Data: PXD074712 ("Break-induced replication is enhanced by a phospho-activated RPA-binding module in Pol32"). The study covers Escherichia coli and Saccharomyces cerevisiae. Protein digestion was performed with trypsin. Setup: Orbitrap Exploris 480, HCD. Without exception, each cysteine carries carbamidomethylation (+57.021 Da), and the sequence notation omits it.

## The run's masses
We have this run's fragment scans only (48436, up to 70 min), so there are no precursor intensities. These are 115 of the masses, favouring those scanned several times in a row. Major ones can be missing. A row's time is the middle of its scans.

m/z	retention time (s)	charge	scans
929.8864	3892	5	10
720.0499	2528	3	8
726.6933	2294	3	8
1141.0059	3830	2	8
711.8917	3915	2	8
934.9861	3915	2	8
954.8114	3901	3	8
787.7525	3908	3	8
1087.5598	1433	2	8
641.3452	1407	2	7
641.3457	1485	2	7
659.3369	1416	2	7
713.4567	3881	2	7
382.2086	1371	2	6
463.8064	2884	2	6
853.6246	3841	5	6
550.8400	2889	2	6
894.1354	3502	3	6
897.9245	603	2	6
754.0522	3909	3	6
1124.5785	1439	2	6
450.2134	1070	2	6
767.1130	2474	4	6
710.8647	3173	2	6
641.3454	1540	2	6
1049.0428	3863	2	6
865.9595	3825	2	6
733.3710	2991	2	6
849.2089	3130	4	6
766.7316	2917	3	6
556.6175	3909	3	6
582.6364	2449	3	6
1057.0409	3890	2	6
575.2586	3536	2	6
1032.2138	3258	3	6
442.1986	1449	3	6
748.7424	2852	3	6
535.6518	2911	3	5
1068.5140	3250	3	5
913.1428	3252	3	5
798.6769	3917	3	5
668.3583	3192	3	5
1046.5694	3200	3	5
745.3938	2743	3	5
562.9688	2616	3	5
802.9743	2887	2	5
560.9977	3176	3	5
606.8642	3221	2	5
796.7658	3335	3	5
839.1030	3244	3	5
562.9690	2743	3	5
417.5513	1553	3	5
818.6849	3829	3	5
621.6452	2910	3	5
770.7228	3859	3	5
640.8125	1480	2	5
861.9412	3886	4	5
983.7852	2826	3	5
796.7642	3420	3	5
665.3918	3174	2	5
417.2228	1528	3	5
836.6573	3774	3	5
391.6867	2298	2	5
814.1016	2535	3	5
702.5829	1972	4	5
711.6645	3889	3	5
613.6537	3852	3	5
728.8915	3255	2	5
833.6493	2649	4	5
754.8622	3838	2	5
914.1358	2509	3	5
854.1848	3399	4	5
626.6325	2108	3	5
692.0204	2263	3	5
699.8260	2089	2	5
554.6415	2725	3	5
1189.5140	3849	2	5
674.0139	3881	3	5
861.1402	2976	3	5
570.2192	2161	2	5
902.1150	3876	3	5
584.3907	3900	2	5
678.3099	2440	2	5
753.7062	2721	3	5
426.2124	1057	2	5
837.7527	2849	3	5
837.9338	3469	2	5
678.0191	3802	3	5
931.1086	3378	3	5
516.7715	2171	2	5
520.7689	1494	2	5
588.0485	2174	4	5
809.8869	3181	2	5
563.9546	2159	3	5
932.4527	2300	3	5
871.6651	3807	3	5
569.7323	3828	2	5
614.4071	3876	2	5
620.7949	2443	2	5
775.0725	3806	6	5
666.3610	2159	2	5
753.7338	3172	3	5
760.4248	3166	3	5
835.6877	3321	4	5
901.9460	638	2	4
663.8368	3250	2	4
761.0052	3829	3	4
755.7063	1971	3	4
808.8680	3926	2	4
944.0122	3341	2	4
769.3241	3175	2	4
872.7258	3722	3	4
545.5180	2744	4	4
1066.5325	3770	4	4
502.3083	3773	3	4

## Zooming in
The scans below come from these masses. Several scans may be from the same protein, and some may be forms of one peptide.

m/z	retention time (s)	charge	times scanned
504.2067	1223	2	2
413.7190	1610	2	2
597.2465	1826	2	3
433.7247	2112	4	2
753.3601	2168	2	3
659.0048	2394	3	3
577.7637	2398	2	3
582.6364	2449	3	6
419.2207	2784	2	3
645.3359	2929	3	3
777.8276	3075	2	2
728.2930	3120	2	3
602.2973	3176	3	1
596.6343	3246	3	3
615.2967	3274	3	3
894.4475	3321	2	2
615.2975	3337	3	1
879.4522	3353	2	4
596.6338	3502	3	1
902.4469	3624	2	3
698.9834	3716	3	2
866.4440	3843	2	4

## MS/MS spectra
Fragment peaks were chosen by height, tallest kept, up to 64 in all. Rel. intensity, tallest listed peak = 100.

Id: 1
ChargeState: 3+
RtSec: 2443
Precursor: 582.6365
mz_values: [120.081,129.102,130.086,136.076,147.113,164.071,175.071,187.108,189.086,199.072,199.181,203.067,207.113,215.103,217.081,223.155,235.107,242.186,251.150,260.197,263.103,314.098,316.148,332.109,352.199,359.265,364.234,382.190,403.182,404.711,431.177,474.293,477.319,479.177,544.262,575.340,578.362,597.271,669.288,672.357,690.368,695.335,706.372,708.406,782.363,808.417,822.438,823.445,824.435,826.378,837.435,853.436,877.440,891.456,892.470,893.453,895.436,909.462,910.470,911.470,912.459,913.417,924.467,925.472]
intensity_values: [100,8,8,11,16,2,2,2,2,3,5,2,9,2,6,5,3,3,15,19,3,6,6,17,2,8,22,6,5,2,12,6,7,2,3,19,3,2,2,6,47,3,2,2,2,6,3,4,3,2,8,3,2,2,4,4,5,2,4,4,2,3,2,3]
Leading candidate: unknown

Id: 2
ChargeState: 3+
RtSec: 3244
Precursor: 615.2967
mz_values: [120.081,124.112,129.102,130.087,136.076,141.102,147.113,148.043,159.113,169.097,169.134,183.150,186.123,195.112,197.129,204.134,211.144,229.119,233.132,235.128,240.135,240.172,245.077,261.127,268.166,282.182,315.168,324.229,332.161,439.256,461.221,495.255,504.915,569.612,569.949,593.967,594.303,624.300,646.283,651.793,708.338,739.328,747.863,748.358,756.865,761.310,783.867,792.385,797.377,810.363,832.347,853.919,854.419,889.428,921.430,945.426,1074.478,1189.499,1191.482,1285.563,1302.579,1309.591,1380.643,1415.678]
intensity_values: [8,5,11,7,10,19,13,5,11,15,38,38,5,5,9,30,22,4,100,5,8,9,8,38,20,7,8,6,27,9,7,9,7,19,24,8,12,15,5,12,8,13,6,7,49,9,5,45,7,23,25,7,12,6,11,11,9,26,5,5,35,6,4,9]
Leading candidate: M(ox)IAPILDEIADEYQGK, carrying a sodium ion in place of a proton (+21.982 Da) at an undetermined site
Est. probability: 90%
Protein: Thioredoxin 1 (trxA, P0AA27)
Annotated peaks:
ion	m/z
y1-18	129.102
y1-17	130.087
immonium Y	136.076
internal AP-28	141.102
y1	147.113
internal AP	169.097
internal PI-28	183.150
y2-18	186.123
b2-64	197.129
y2	204.134
internal PI	211.144
internal LD	229.119
a2	233.132
internal DE	245.077
b2	261.127
b3-64	268.166
internal IAP	282.182
y3-17	315.168
internal PIL	324.229
b3	332.161
internal PILD	439.256
y4	495.255
y13^3	504.915
p-64^3	593.967
p-64^3+i	594.303
y5	624.300
y11^2	651.793
y12^2	708.338
y6	739.328
y13-18^2	747.863
y13-17^2	748.358
y13^2	756.865
y14-17^2	783.867
y14^2	792.385
y7	810.363
b8	921.430
y9	1074.478
y10	1189.499
y11-17	1285.563
y11	1302.579
y12	1415.678

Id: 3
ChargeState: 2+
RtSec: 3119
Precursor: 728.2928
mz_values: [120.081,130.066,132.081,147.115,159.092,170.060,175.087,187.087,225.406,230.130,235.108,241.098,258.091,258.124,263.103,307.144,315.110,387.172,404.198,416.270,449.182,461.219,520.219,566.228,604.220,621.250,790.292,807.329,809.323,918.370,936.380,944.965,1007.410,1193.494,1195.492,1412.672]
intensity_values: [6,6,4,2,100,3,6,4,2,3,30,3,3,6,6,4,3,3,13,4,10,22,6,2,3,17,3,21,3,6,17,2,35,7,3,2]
Leading candidate: DFWAEWCGPCK
Est. probability: 99%
Protein: Thioredoxin 1 (trxA, P0AA27)
Annotated peaks:
ion	m/z
immonium F	120.081
y1	147.115
immonium W	159.092
internal WA-28	230.130
a2	235.108
internal PC	258.091
internal WA	258.124
b2	263.103
y2	307.144
internal CGP	315.110
y3-17	387.172
y3	404.198
b3	449.182
y4	461.219
b4	520.219
y5-17	604.220
y5	621.250
y6	807.329
y7-18	918.370
y7	936.380
y8	1007.410
y9	1193.494

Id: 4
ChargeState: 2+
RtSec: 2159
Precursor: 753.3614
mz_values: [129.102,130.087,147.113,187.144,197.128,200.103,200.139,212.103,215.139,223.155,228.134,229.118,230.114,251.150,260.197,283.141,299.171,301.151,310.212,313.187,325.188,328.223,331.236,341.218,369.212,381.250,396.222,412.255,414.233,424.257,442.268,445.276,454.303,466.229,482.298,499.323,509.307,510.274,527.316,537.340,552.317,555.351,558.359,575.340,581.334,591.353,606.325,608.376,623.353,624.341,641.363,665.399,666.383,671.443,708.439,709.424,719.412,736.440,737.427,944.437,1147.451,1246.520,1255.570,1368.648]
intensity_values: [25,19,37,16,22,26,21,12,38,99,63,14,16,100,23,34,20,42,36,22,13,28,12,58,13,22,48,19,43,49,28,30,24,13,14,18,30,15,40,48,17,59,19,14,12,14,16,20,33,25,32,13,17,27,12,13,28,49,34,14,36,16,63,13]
Leading candidate: HLTDDSFDTDVLK
Est. probability: 99%
Protein: Thioredoxin 1 (trxA, P0AA27)
Annotated peaks:
ion	m/z
y1-18	129.102
y1-17	130.087
y1	147.113
a2	223.155
b2	251.150
y2	260.197
y5	575.340
b10	1147.451
b11	1246.520
y11	1255.570
y12	1368.648

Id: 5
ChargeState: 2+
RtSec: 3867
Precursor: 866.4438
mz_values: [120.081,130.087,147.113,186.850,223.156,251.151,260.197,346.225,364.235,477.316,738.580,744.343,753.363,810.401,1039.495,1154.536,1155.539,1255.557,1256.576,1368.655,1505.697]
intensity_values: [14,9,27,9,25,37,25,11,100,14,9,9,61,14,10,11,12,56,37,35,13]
Compared with scan 4, the neutral mass is about 226.16 Da heavier. The peaks in common include that scan's y1, y2, y11 and y12. Shifted by that mass: that scan's b2 to 477.316 (b4 here).
Leading candidate: IIHLTDDSFDTDVLK
Est. probability: 99%
Protein: Thioredoxin 1 (trxA, P0AA27)
Annotated peaks:
ion	m/z
immonium F	120.081
y1-17	130.087
y1	147.113
internal IH-28	223.156
internal IH	251.151
y2	260.197
b3-18	346.225
b3	364.235
b4	477.316
y13-18^2	744.343
y13^2	753.363
y9	1039.495
y10	1154.536
y10+i	1155.539
y11	1255.557
y12	1368.655
y13	1505.697

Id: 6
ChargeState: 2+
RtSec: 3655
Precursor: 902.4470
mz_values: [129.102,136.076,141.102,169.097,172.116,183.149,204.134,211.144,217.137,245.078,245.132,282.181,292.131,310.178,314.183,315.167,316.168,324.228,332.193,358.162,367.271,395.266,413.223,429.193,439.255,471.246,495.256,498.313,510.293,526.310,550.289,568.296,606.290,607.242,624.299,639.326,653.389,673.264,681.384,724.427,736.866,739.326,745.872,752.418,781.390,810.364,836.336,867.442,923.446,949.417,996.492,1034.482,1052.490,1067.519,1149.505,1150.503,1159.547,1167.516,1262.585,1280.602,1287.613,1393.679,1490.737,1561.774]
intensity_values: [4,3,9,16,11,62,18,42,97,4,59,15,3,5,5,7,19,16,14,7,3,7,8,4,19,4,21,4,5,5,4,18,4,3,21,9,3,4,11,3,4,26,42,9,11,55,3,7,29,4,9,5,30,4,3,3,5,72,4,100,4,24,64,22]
Leading candidate: no confident match

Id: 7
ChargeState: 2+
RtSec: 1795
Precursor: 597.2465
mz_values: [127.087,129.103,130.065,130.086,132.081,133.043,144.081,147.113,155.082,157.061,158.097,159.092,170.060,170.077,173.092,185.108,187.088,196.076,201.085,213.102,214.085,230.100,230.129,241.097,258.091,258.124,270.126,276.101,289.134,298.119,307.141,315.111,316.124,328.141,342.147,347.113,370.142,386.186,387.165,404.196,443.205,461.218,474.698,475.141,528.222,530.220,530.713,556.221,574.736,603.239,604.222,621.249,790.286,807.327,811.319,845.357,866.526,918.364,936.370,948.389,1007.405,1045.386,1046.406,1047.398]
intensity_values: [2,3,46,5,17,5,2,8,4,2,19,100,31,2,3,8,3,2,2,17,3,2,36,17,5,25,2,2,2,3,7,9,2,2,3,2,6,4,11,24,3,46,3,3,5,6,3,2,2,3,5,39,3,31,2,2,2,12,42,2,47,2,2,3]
Against scan 3, the neutral mass is about 262.09 Da lighter. Recurring here: that scan's y1, y2, y3, y4, y5, y6, y7 and y8. Shifted by that mass: scan 3's b4 to 258.124 (b2 here).
Leading candidate: WAEWCGPCK
Est. probability: 99%
Protein: Thioredoxin 1 (trxA, P0AA27)
Annotated peaks:
ion	m/z
internal GP-28	127.087
y1-18	129.103
y1-17	130.086
immonium C(cam)	133.043
y1	147.113
internal GP	155.082
immonium W	159.092
internal AE-28	173.092
internal AE	201.085
a2	230.129
internal PC	258.091
b2	258.124
y2-18	289.134
y2	307.141
internal CGP	315.111
y3-18	386.186
b3	387.165
y3	404.196
y4-18	443.205
y4	461.218
internal CGPC	475.141
y5-17	604.222
y5	621.249
y6	807.327
y7-18	918.364
y7	936.370
y8	1007.405

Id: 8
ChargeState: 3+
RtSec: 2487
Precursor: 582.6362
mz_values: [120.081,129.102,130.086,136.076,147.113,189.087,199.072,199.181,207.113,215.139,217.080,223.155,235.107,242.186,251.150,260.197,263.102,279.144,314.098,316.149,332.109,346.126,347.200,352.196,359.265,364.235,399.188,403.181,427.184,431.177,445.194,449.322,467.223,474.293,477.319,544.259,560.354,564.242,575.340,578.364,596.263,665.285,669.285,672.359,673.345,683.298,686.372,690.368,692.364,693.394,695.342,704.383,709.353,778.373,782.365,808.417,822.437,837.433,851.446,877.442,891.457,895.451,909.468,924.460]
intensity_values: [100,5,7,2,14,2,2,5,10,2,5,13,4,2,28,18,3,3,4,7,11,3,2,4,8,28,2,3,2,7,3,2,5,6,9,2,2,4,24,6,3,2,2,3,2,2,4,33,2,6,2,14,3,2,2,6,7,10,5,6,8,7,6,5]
Leading candidate: no confident match

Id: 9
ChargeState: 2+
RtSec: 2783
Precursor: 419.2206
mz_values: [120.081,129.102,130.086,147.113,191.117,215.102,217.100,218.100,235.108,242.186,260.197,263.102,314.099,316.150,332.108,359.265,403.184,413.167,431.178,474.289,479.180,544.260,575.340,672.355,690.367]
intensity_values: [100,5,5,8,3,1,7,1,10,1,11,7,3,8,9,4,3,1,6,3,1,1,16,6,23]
Against scan 4, the neutral mass is about 668.28 Da lighter. Shared peaks include that scan's y1, y2 and y5. Shifted by that mass: that scan's b10 to 479.180 (b4 here).
Leading candidate: FDTDVLK
Est. probability: 99%
Protein: Thioredoxin 1 (trxA, P0AA27)
Annotated peaks:
ion	m/z
immonium F	120.081
y1-18	129.102
y1-17	130.086
y1	147.113
internal DV	215.102
a2	235.108
y2-18	242.186
y2	260.197
b2	263.102
internal DTD-18	314.099
internal TDV	316.150
internal DTD	332.108
y3	359.265
internal DTDV	431.178
y4	474.289
b4	479.180
y5	575.340
y6-18	672.355
y6	690.367

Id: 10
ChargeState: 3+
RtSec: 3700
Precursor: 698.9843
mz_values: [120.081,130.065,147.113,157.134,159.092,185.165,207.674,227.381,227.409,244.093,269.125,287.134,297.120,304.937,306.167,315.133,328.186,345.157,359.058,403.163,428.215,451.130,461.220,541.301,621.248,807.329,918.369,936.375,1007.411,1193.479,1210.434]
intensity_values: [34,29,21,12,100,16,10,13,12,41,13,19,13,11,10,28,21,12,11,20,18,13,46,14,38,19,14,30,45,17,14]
Relative to scan 3, this peptide measures about 639.36 Da heavier. Recurring here: scan 3's y1, y4, y5, y6, y7, y8 and y9.
Leading candidate: ADGAILVDFWAEWCGPCK
Est. probability: 99%
Protein: Thioredoxin 1 (trxA, P0AA27)
Annotated peaks:
ion	m/z
immonium F	120.081
y1	147.113
immonium W	159.092
b3	244.093
a4	287.134
b4-18	297.120
b4	315.133
internal LVD	328.186
b5	428.215
y4	461.220
b6	541.301
y5	621.248
y6	807.329
y7-18	918.369
y7	936.375
y8	1007.411
y9	1193.479

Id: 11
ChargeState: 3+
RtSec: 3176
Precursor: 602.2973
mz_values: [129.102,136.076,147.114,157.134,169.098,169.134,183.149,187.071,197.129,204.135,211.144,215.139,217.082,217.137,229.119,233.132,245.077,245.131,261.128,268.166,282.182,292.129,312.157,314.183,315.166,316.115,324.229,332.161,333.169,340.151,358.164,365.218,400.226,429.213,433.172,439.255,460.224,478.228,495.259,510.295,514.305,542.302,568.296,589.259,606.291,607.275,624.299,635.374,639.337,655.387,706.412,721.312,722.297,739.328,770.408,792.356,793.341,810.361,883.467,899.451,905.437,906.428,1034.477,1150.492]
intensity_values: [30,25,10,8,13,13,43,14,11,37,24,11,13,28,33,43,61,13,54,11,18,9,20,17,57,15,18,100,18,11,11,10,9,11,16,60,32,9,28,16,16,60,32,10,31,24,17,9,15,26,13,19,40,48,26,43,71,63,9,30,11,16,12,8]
Leading candidate: no peptide assigned

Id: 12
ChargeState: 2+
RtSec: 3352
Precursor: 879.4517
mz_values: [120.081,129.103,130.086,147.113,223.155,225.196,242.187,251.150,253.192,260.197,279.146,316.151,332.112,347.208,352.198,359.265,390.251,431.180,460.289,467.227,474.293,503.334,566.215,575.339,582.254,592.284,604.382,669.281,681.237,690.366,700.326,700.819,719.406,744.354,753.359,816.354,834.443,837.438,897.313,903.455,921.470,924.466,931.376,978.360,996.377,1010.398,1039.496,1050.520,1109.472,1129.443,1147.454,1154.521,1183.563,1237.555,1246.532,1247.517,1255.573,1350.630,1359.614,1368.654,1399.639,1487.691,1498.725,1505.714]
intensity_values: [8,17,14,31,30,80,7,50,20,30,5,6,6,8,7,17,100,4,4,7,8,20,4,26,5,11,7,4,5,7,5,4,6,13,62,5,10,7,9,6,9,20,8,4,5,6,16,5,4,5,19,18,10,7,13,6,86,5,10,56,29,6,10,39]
Against scan 5, the neutral mass is about 26.02 Da heavier. Shared peaks include scan 5's y1, y2, y9, y10, y11, y12, y13 and y13^2. Moved by the same mass: that scan's b3 to 390.251, b4 to 503.334.
Leading candidate: (+26)-IIHLTDDSFDTDVLK
Est. probability: 80%
Other possibilities: something unlisted 20%
Protein: Thioredoxin 1 (trxA, P0AA27), if the peptide is right
Annotated peaks:
ion	m/z
immonium F	120.081
y1-18	129.103
y1-17	130.086
y1	147.113
internal IH-28	223.155
a2	225.196
y2-18	242.187
internal IH	251.150
b2	253.192
y2	260.197
internal TDV	316.151
internal TDD	332.112
internal HLT	352.198
y3	359.265
b3	390.251
internal DTDV	431.180
internal HLTD	467.227
y4	474.293
b4	503.334
y5	575.339
b10^2	592.284
b5	604.382
y6	690.366
b12^2	700.326
b6	719.406
y13-18^2	744.354
y13^2	753.359
b7	834.443
y7	837.438
b8-18	903.455
b8	921.470
y8	924.466
y9	1039.496
b9-18	1050.520
y10	1154.521
b10	1183.563
y11-18	1237.555
y11	1255.573
y12	1368.654
b12	1399.639
y13-18	1487.691
y13	1505.714

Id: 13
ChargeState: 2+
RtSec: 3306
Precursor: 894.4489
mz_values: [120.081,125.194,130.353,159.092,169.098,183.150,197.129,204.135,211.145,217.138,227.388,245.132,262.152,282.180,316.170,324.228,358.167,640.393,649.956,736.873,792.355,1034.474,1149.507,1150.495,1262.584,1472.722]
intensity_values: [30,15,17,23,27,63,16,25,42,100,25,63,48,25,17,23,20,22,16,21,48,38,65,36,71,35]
Leading candidate: MIAPILDEIAD(-h2o)EYQGK
Est. probability: 20%
Other possibilities: MIAPILDEIADE(-h2o)YQGK 15%; something unlisted 65%
Too few site-determining ions to place the modification firmly.
Protein: Thioredoxin 1 (trxA, P0AA27), if the peptide is right
Annotated peaks under the best match:
ion	m/z
internal AP	169.098
internal PI-28	183.150
y2	204.135
internal PI	211.145
a2	217.138
b2	245.132
internal IAP	282.180
b3	316.170
internal PIL	324.228
y13^2	736.873
y7	792.355
y9	1034.474
y10	1149.507
y11	1262.584
y13	1472.722

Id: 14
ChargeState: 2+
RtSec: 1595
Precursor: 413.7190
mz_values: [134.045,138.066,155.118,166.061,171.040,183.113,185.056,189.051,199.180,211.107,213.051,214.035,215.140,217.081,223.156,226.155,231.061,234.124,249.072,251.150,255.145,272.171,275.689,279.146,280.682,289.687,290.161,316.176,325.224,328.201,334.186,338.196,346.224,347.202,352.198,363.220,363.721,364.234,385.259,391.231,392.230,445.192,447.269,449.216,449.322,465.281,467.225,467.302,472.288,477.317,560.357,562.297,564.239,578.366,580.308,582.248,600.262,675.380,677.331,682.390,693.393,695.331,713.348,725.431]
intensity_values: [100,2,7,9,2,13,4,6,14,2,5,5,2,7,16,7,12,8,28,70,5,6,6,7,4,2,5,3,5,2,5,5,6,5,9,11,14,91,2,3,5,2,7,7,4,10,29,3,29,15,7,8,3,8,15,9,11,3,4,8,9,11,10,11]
Against scan 5, this peptide measures about 905.45 Da lighter. Shared peaks include scan 5's b3 and b4. Shifted by that mass: scan 5's y9 to 134.045 (y1 here).
Leading candidate: IIHLTDD
Est. probability: 99%
Protein: Thioredoxin 1 (trxA, P0AA27)
Annotated peaks:
ion	m/z
y1	134.045
a2	199.180
internal LT	215.140
internal TD	217.081
internal IH-28	223.156
y2-18	231.061
y2	249.072
internal IH	251.150
b5-18^2	280.682
b5^2	289.687
internal HLT-18	334.186
b6-18^2	338.196
b3-18	346.224
b6^2	347.202
internal HLT	352.198
b3	364.234
y4-18	445.192
a4	449.322
internal IHLT	465.281
internal HLTD	467.225
b4	477.317
b5-18	560.357
b5	578.366
y5-18	582.248
y5	600.262
b6-18	675.380
b6	693.393
y6-18	695.331
y6	713.348

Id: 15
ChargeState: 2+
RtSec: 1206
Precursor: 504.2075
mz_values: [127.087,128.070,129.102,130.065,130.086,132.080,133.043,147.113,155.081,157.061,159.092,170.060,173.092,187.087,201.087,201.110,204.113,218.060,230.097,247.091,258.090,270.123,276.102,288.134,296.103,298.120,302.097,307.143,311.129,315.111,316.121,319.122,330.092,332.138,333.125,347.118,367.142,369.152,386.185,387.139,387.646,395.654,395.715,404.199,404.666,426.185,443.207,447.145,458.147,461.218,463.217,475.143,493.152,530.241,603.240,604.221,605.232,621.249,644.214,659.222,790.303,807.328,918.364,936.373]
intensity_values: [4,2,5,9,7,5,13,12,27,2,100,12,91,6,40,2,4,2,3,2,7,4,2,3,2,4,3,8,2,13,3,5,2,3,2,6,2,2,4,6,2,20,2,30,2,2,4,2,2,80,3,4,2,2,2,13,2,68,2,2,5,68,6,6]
Relative to scan 7, this peptide measures about 186.08 Da lighter. The peaks in common include that scan's y1, y2, y3, y4, y5, y6 and y7. Shifted by that mass: scan 7's b3 to 201.087 (b2 here).
Leading candidate: AEWCGPCK
Est. probability: 99%
Protein: Thioredoxin 1 (trxA, P0AA27)
Annotated peaks:
ion	m/z
internal GP-28	127.087
y1-18	129.102
y1-17	130.086
immonium C(cam)	133.043
y1	147.113
internal GP	155.081
immonium W	159.092
a2	173.092
b2	201.087
internal CG	218.060
internal PC-28	230.097
internal PC	258.090
y2	307.143
y5^2	311.129
internal CGP	315.111
internal WC-28	319.122
internal WC	347.118
b3-18	369.152
y3-18	386.185
y6-17^2	395.654
y3	404.199
y4-18	443.207
y4	461.218
internal CGPC	475.143
b5	604.221
y5	621.249
y6-17	790.303
y6	807.328
y7-18	918.364
y7	936.373

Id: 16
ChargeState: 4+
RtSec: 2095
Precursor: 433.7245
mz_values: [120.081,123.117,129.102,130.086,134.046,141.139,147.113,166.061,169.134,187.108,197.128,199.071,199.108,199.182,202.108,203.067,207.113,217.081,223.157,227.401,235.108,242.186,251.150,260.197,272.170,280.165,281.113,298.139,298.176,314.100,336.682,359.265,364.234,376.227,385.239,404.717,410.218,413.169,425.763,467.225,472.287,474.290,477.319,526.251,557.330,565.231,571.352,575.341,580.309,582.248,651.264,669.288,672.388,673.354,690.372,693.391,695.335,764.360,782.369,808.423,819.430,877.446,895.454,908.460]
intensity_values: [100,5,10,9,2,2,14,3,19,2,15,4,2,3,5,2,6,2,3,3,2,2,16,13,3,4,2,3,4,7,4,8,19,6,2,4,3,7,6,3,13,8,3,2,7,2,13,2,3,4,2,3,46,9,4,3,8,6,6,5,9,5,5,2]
Same neutral mass as scan 5, in a different charge state, but 30 min earlier. Recurring here: scan 5's b3, b4, y1 and y2.
Leading candidate: IIHLTDDSFDTDVLK
Est. probability: 99%
Protein: Thioredoxin 1 (trxA, P0AA27)
Annotated peaks:
ion	m/z
immonium F	120.081
y1-18	129.102
y1-17	130.086
y1	147.113
internal TD-18	199.071
a2	199.182
internal DS	203.067
internal SF-28	207.113
internal TD	217.081
internal IH-28	223.157
internal SF	235.108
y2-18	242.186
internal IH	251.150
y2	260.197
y6-18^2	336.682
y3	359.265
b3	364.234
b7^2	404.717
y7-18^2	410.218
internal HLTD	467.225
y4	474.290
b4	477.319
y5-18	557.330
y5	575.341
y6	690.372
b6	693.391
b7	808.423
y7-18	819.430
b8-18	877.446
b8	895.454

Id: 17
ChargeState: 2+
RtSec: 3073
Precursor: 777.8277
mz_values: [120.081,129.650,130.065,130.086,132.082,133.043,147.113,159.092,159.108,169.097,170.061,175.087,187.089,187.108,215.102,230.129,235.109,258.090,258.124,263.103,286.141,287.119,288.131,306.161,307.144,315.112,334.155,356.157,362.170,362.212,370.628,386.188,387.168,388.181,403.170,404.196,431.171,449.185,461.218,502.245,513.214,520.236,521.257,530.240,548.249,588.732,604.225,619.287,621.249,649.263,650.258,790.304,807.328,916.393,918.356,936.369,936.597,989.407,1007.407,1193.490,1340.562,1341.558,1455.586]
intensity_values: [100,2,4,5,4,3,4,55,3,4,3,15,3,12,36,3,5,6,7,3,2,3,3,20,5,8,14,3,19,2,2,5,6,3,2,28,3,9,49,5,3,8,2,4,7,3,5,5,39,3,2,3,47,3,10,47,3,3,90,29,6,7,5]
Relative to scan 3, the neutral mass is about 99.07 Da heavier. Shared peaks include scan 3's y2, y3, y4, y5, y6, y7, y8 and y9. Moved by the same mass: that scan's b2 to 362.170 (b3 here), b3 to 548.249 (b4 here), b4 to 619.287 (b5 here).
Leading candidate: VDFWAEWCGPCK
Est. probability: 99%
Protein: Thioredoxin 1 (trxA, P0AA27)
Annotated peaks:
ion	m/z
immonium F	120.081
y1-17	130.086
immonium C(cam)	133.043
y1	147.113
immonium W	159.092
a2	187.108
b2	215.102
internal WA-28	230.129
internal DF-28	235.109
internal PC	258.090
internal WA	258.124
internal DF	263.103
internal FW-28	306.161
y2	307.144
internal CGP	315.112
internal FW	334.155
b3	362.170
y3-18	386.188
y3-17	387.168
y3	404.196
internal DFW	449.185
y4	461.218
b4-18	530.240
b4	548.249
y9-17^2	588.732
y5-17	604.225
b5	619.287
y5	621.249
y6-17	790.304
y6	807.328
b7-18	916.393
y7-18	918.356
y7	936.369
y8	1007.407
y9	1193.490
y10	1340.562
y10+i	1341.558
y11	1455.586

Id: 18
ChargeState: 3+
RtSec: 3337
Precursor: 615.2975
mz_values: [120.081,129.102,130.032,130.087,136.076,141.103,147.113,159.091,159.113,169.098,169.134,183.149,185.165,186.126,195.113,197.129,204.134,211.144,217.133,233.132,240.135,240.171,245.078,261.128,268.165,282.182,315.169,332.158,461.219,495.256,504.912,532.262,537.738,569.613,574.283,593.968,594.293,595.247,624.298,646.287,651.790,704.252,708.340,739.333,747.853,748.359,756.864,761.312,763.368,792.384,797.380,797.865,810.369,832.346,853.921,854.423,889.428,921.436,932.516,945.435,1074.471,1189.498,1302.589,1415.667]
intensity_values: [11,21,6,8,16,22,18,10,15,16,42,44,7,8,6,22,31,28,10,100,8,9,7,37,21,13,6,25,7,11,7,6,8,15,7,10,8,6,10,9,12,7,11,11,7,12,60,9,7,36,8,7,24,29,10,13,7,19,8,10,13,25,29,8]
Same precursor as scan 2, but 2 min later. A modification may sit on another residue here, which would move the fragments between the two sites. The peaks in common include that scan's y10, y11, y11^2, y12, y12^2, y13^2, y13^3 and y14^2.
Leading candidate: M(ox)IAPILDEIADEYQGK + a sodium ion in place of a proton (+21.982 Da) (site open)
Est. probability: 90%
Protein: Thioredoxin 1 (trxA, P0AA27)
Annotated peaks:
ion	m/z
y1-18	129.102
y1-17	130.087
immonium Y	136.076
internal AP-28	141.103
y1	147.113
internal AP	169.098
internal PI-28	183.149
y2-18	186.126
b2-64	197.129
y2	204.134
internal PI	211.144
a2	233.132
internal DE	245.078
b2	261.128
b3-64	268.165
internal IAP	282.182
y3-17	315.169
b3	332.158
y4	495.256
y13^3	504.912
y9^2	537.738
p-64^3	593.968
y10^2	595.247
y5	624.298
y11^2	651.790
y12^2	708.340
y13-18^2	747.853
y13-17^2	748.359
y13^2	756.864
y6	761.312
y14^2	792.384
y7	832.346
y8	945.435
y9	1074.471
y10	1189.498
y11	1302.589
y12	1415.667

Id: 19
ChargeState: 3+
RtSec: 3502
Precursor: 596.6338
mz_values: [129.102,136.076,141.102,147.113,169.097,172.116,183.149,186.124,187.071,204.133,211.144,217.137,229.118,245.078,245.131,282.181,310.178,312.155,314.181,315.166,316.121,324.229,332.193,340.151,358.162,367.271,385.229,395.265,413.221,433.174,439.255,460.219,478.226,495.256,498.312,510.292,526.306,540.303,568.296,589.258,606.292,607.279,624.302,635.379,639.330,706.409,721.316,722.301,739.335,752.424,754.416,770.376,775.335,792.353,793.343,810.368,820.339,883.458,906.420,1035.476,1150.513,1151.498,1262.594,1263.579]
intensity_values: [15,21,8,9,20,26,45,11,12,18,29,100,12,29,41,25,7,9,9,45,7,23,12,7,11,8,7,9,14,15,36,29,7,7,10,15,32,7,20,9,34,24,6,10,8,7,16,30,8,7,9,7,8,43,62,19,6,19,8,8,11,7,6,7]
Leading candidate: no peptide assigned

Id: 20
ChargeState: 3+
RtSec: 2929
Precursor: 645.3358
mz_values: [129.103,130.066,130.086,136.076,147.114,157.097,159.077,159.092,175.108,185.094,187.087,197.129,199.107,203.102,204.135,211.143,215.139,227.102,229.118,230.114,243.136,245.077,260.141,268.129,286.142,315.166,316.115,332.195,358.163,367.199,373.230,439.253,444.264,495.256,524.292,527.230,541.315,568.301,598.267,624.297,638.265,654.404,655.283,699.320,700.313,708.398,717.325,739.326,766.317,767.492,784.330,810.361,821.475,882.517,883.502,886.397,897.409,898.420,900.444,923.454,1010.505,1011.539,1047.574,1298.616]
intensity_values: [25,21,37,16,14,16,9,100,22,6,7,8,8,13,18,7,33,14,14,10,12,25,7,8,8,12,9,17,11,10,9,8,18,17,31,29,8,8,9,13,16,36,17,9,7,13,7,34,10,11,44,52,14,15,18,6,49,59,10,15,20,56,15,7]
Relative to scan 18, this peptide measures about 90.11 Da heavier. The peaks in common include that scan's y1, y2, y4 and y5.
Leading candidate: KMIAPILDEIADEYQGK
Est. probability: 99%
Protein: Thioredoxin 1 (trxA, P0AA27)
Annotated peaks:
ion	m/z
y1-18	129.103
y1-17	130.086
immonium Y	136.076
y1	147.114
y2	204.135
b2	260.141
y3-17	315.166
internal ADE	316.115
y3	332.195
internal LDE	358.163
b3	373.230
internal PILD	439.253
b4	444.264
y4	495.256
b5-17	524.292
b5	541.315
internal PILDE	568.301
y5	624.297
b6	654.404
y6	739.326
b7	767.492
y7	810.361
b8	882.517
y8	923.454
b9	1011.539

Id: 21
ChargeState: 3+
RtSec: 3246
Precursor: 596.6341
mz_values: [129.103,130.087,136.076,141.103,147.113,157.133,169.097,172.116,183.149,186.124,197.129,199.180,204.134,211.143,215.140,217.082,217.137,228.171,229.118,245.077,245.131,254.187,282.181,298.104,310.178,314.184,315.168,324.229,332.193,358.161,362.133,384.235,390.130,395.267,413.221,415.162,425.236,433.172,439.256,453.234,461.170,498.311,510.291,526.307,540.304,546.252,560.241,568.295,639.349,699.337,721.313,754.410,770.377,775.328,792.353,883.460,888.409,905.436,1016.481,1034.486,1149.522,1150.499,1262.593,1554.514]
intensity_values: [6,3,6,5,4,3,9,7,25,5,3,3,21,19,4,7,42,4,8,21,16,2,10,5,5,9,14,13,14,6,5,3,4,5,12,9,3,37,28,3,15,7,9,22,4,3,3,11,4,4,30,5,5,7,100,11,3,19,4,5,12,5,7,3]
Leading candidate: MIAPILDEIAD(-h2o)EYQGK
Est. probability: 45%
Other possibilities: MIAPILDEIADE(-h2o)YQGK 40%
Too few site-determining ions to place the modification firmly.
Protein: Thioredoxin 1 (trxA, P0AA27)
Annotated peaks under the best match:
ion	m/z
y1-18	129.103
y1-17	130.087
immonium Y	136.076
internal AP-28	141.103
y1	147.113
internal AP	169.097
internal PI-28	183.149
y2-18	186.124
y2	204.134
internal PI	211.143
internal DE-28	217.082
a2	217.137
internal LD	229.118
internal DE	245.077
b2	245.131
internal IAP	282.181
internal AD(-h2o)E	298.104
y3-18	314.184
y3-17	315.168
internal PIL	324.229
y3	332.193
internal LDE	358.161
internal D(-h2o)EY	390.130
internal IAPI	395.267
b4	413.221
internal PILD	439.256
internal AD(-h2o)EY	461.170
a5	498.311
b5	526.307
internal PILDE	568.295
y6	721.313
b7	754.410
y7-17	775.328
y7	792.353
b8	883.460
y8-17	888.409
y8	905.436
y9	1034.486
y11	1262.593

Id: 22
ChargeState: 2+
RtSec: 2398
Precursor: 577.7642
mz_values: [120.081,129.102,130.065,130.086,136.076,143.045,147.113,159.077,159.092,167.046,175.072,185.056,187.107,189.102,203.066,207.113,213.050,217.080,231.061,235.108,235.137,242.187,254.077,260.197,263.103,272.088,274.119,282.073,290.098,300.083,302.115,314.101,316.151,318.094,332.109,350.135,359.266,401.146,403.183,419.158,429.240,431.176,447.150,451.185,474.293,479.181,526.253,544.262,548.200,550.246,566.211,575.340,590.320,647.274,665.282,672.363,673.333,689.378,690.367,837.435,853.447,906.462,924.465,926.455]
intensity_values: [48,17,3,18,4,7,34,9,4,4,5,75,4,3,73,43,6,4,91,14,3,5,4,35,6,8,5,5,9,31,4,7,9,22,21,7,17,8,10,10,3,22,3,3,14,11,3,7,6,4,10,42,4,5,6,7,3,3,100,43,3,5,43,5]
Compared with scan 9, the neutral mass is about 317.09 Da heavier. Recurring here: scan 9's y1, y2, y3, y4, y5 and y6.
Leading candidate: DDSFDTDVLK
Est. probability: 99%
Protein: Thioredoxin 1 (trxA, P0AA27)
Annotated peaks:
ion	m/z
immonium F	120.081
y1-18	129.102
y1-17	130.086
y1	147.113
a2	203.066
internal SF-28	207.113
b2-18	213.050
internal DT	217.080
b2	231.061
internal SF	235.108
y2-18	242.187
y2	260.197
internal FD	263.103
a3	290.098
b3-18	300.083
internal DTD-18	314.101
internal TDV	316.151
b3	318.094
internal DTD	332.109
internal DSF	350.135
y3	359.266
internal DTDV	431.176
b4-18	447.150
internal SFDT	451.185
y4	474.293
internal FDTD	479.181
y5	575.340
y6-18	672.363
y6	690.367
y7	837.435
y8-18	906.462
y8	924.465

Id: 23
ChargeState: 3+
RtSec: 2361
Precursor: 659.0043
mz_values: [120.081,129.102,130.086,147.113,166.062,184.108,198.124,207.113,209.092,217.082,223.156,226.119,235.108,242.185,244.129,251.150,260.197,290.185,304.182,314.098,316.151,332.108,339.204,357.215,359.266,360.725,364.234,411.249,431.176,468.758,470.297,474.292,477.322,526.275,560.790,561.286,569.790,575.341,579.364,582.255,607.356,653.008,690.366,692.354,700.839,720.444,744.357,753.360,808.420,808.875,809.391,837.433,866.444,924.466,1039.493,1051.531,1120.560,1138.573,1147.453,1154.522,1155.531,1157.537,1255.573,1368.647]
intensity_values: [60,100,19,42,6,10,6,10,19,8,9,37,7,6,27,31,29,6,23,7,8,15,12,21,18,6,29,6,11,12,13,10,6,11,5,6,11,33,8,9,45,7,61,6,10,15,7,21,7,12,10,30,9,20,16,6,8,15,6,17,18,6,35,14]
Relative to scan 5, this peptide measures about 243.12 Da heavier. The peaks in common include that scan's y1, y2, y9, y10, y11, y12 and y13^2. Moved by the same mass: that scan's b3 to 607.356 (b5 here), b4 to 720.444 (b6 here).
Leading candidate: DKIIHLTDDSFDTDVLK
Est. probability: 99%
Protein: Thioredoxin 1 (trxA, P0AA27)
Annotated peaks:
ion	m/z
immonium F	120.081
y1-18	129.102
y1-17	130.086
y1	147.113
internal SF-28	207.113
internal TD	217.082
internal IH-28	223.156
b2-18	226.119
internal SF	235.108
y2-18	242.185
b2	244.129
internal IH	251.150
y2	260.197
b5^2	304.182
internal TDD-18	314.098
internal TDV	316.151
internal TDD	332.108
b3-18	339.204
b3	357.215
y3	359.266
b6^2	360.725
internal IIH	364.234
b7^2	411.249
internal DTDV	431.176
b8^2	468.758
b4	470.297
y4	474.292
internal IIHL	477.322
b9^2	526.275
b10-18^2	560.790
b10^2	569.790
y5	575.341
a5	579.364
b5	607.356
p-18^3	653.008
y6	690.366
b12^2	700.839
b6	720.444
y13-18^2	744.357
y13^2	753.360
b14^2	808.875
y7	837.433
y15^2	866.444
y8	924.466
y9	1039.493
b10-18	1120.560
b10	1138.573
y10	1154.522
y10+i	1155.531
y11	1255.573
y12	1368.647

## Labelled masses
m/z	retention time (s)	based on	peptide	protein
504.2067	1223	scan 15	AEWCGPCK	trxA
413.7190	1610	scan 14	IIHLTDD	trxA
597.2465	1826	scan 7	WAEWCGPCK	trxA
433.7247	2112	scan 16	IIHLTDDSFDTDVLK	trxA
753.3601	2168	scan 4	HLTDDSFDTDVLK	trxA
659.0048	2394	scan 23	DKIIHLTDDSFDTDVLK	trxA
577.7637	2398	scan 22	DDSFDTDVLK	trxA
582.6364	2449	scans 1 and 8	unknown	-
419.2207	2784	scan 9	FDTDVLK	trxA
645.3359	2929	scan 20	KMIAPILDEIADEYQGK	trxA
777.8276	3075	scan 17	VDFWAEWCGPCK	trxA
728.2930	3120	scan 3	DFWAEWCGPCK	trxA
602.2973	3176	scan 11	unknown	-
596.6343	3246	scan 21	MIAPILDEIAD(-h2o)EYQGK (site uncertain)	trxA
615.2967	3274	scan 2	M(ox)IAPILDEIADEYQGK and a sodium ion in place of a proton (+21.982 Da), position not fixed by the fragments	trxA
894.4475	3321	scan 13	MIAPILDEIAD(-h2o)EYQGK (only a guess)	trxA, if the peptide is right
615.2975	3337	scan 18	M(ox)IAPILDEIADEYQGK plus a sodium ion in place of a proton (+21.982 Da), site not determined	trxA
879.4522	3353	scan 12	(+26)-IIHLTDDSFDTDVLK (uncertain)	trxA, if the peptide is right
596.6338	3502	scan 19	unknown	-
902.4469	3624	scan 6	unknown	-
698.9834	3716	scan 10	ADGAILVDFWAEWCGPCK	trxA
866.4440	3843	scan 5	IIHLTDDSFDTDVLK	trxA

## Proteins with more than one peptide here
- Scans 2, 3, 4, 5, 7, 9, 10, 14, 15, 16, 17, 18, 20, 21, 22 and 23: 13 peptides of Thioredoxin 1 (trxA, P0AA27). These scans cover residues 3-53 of its 109 residues. Scans 12 and 13 may belong here too.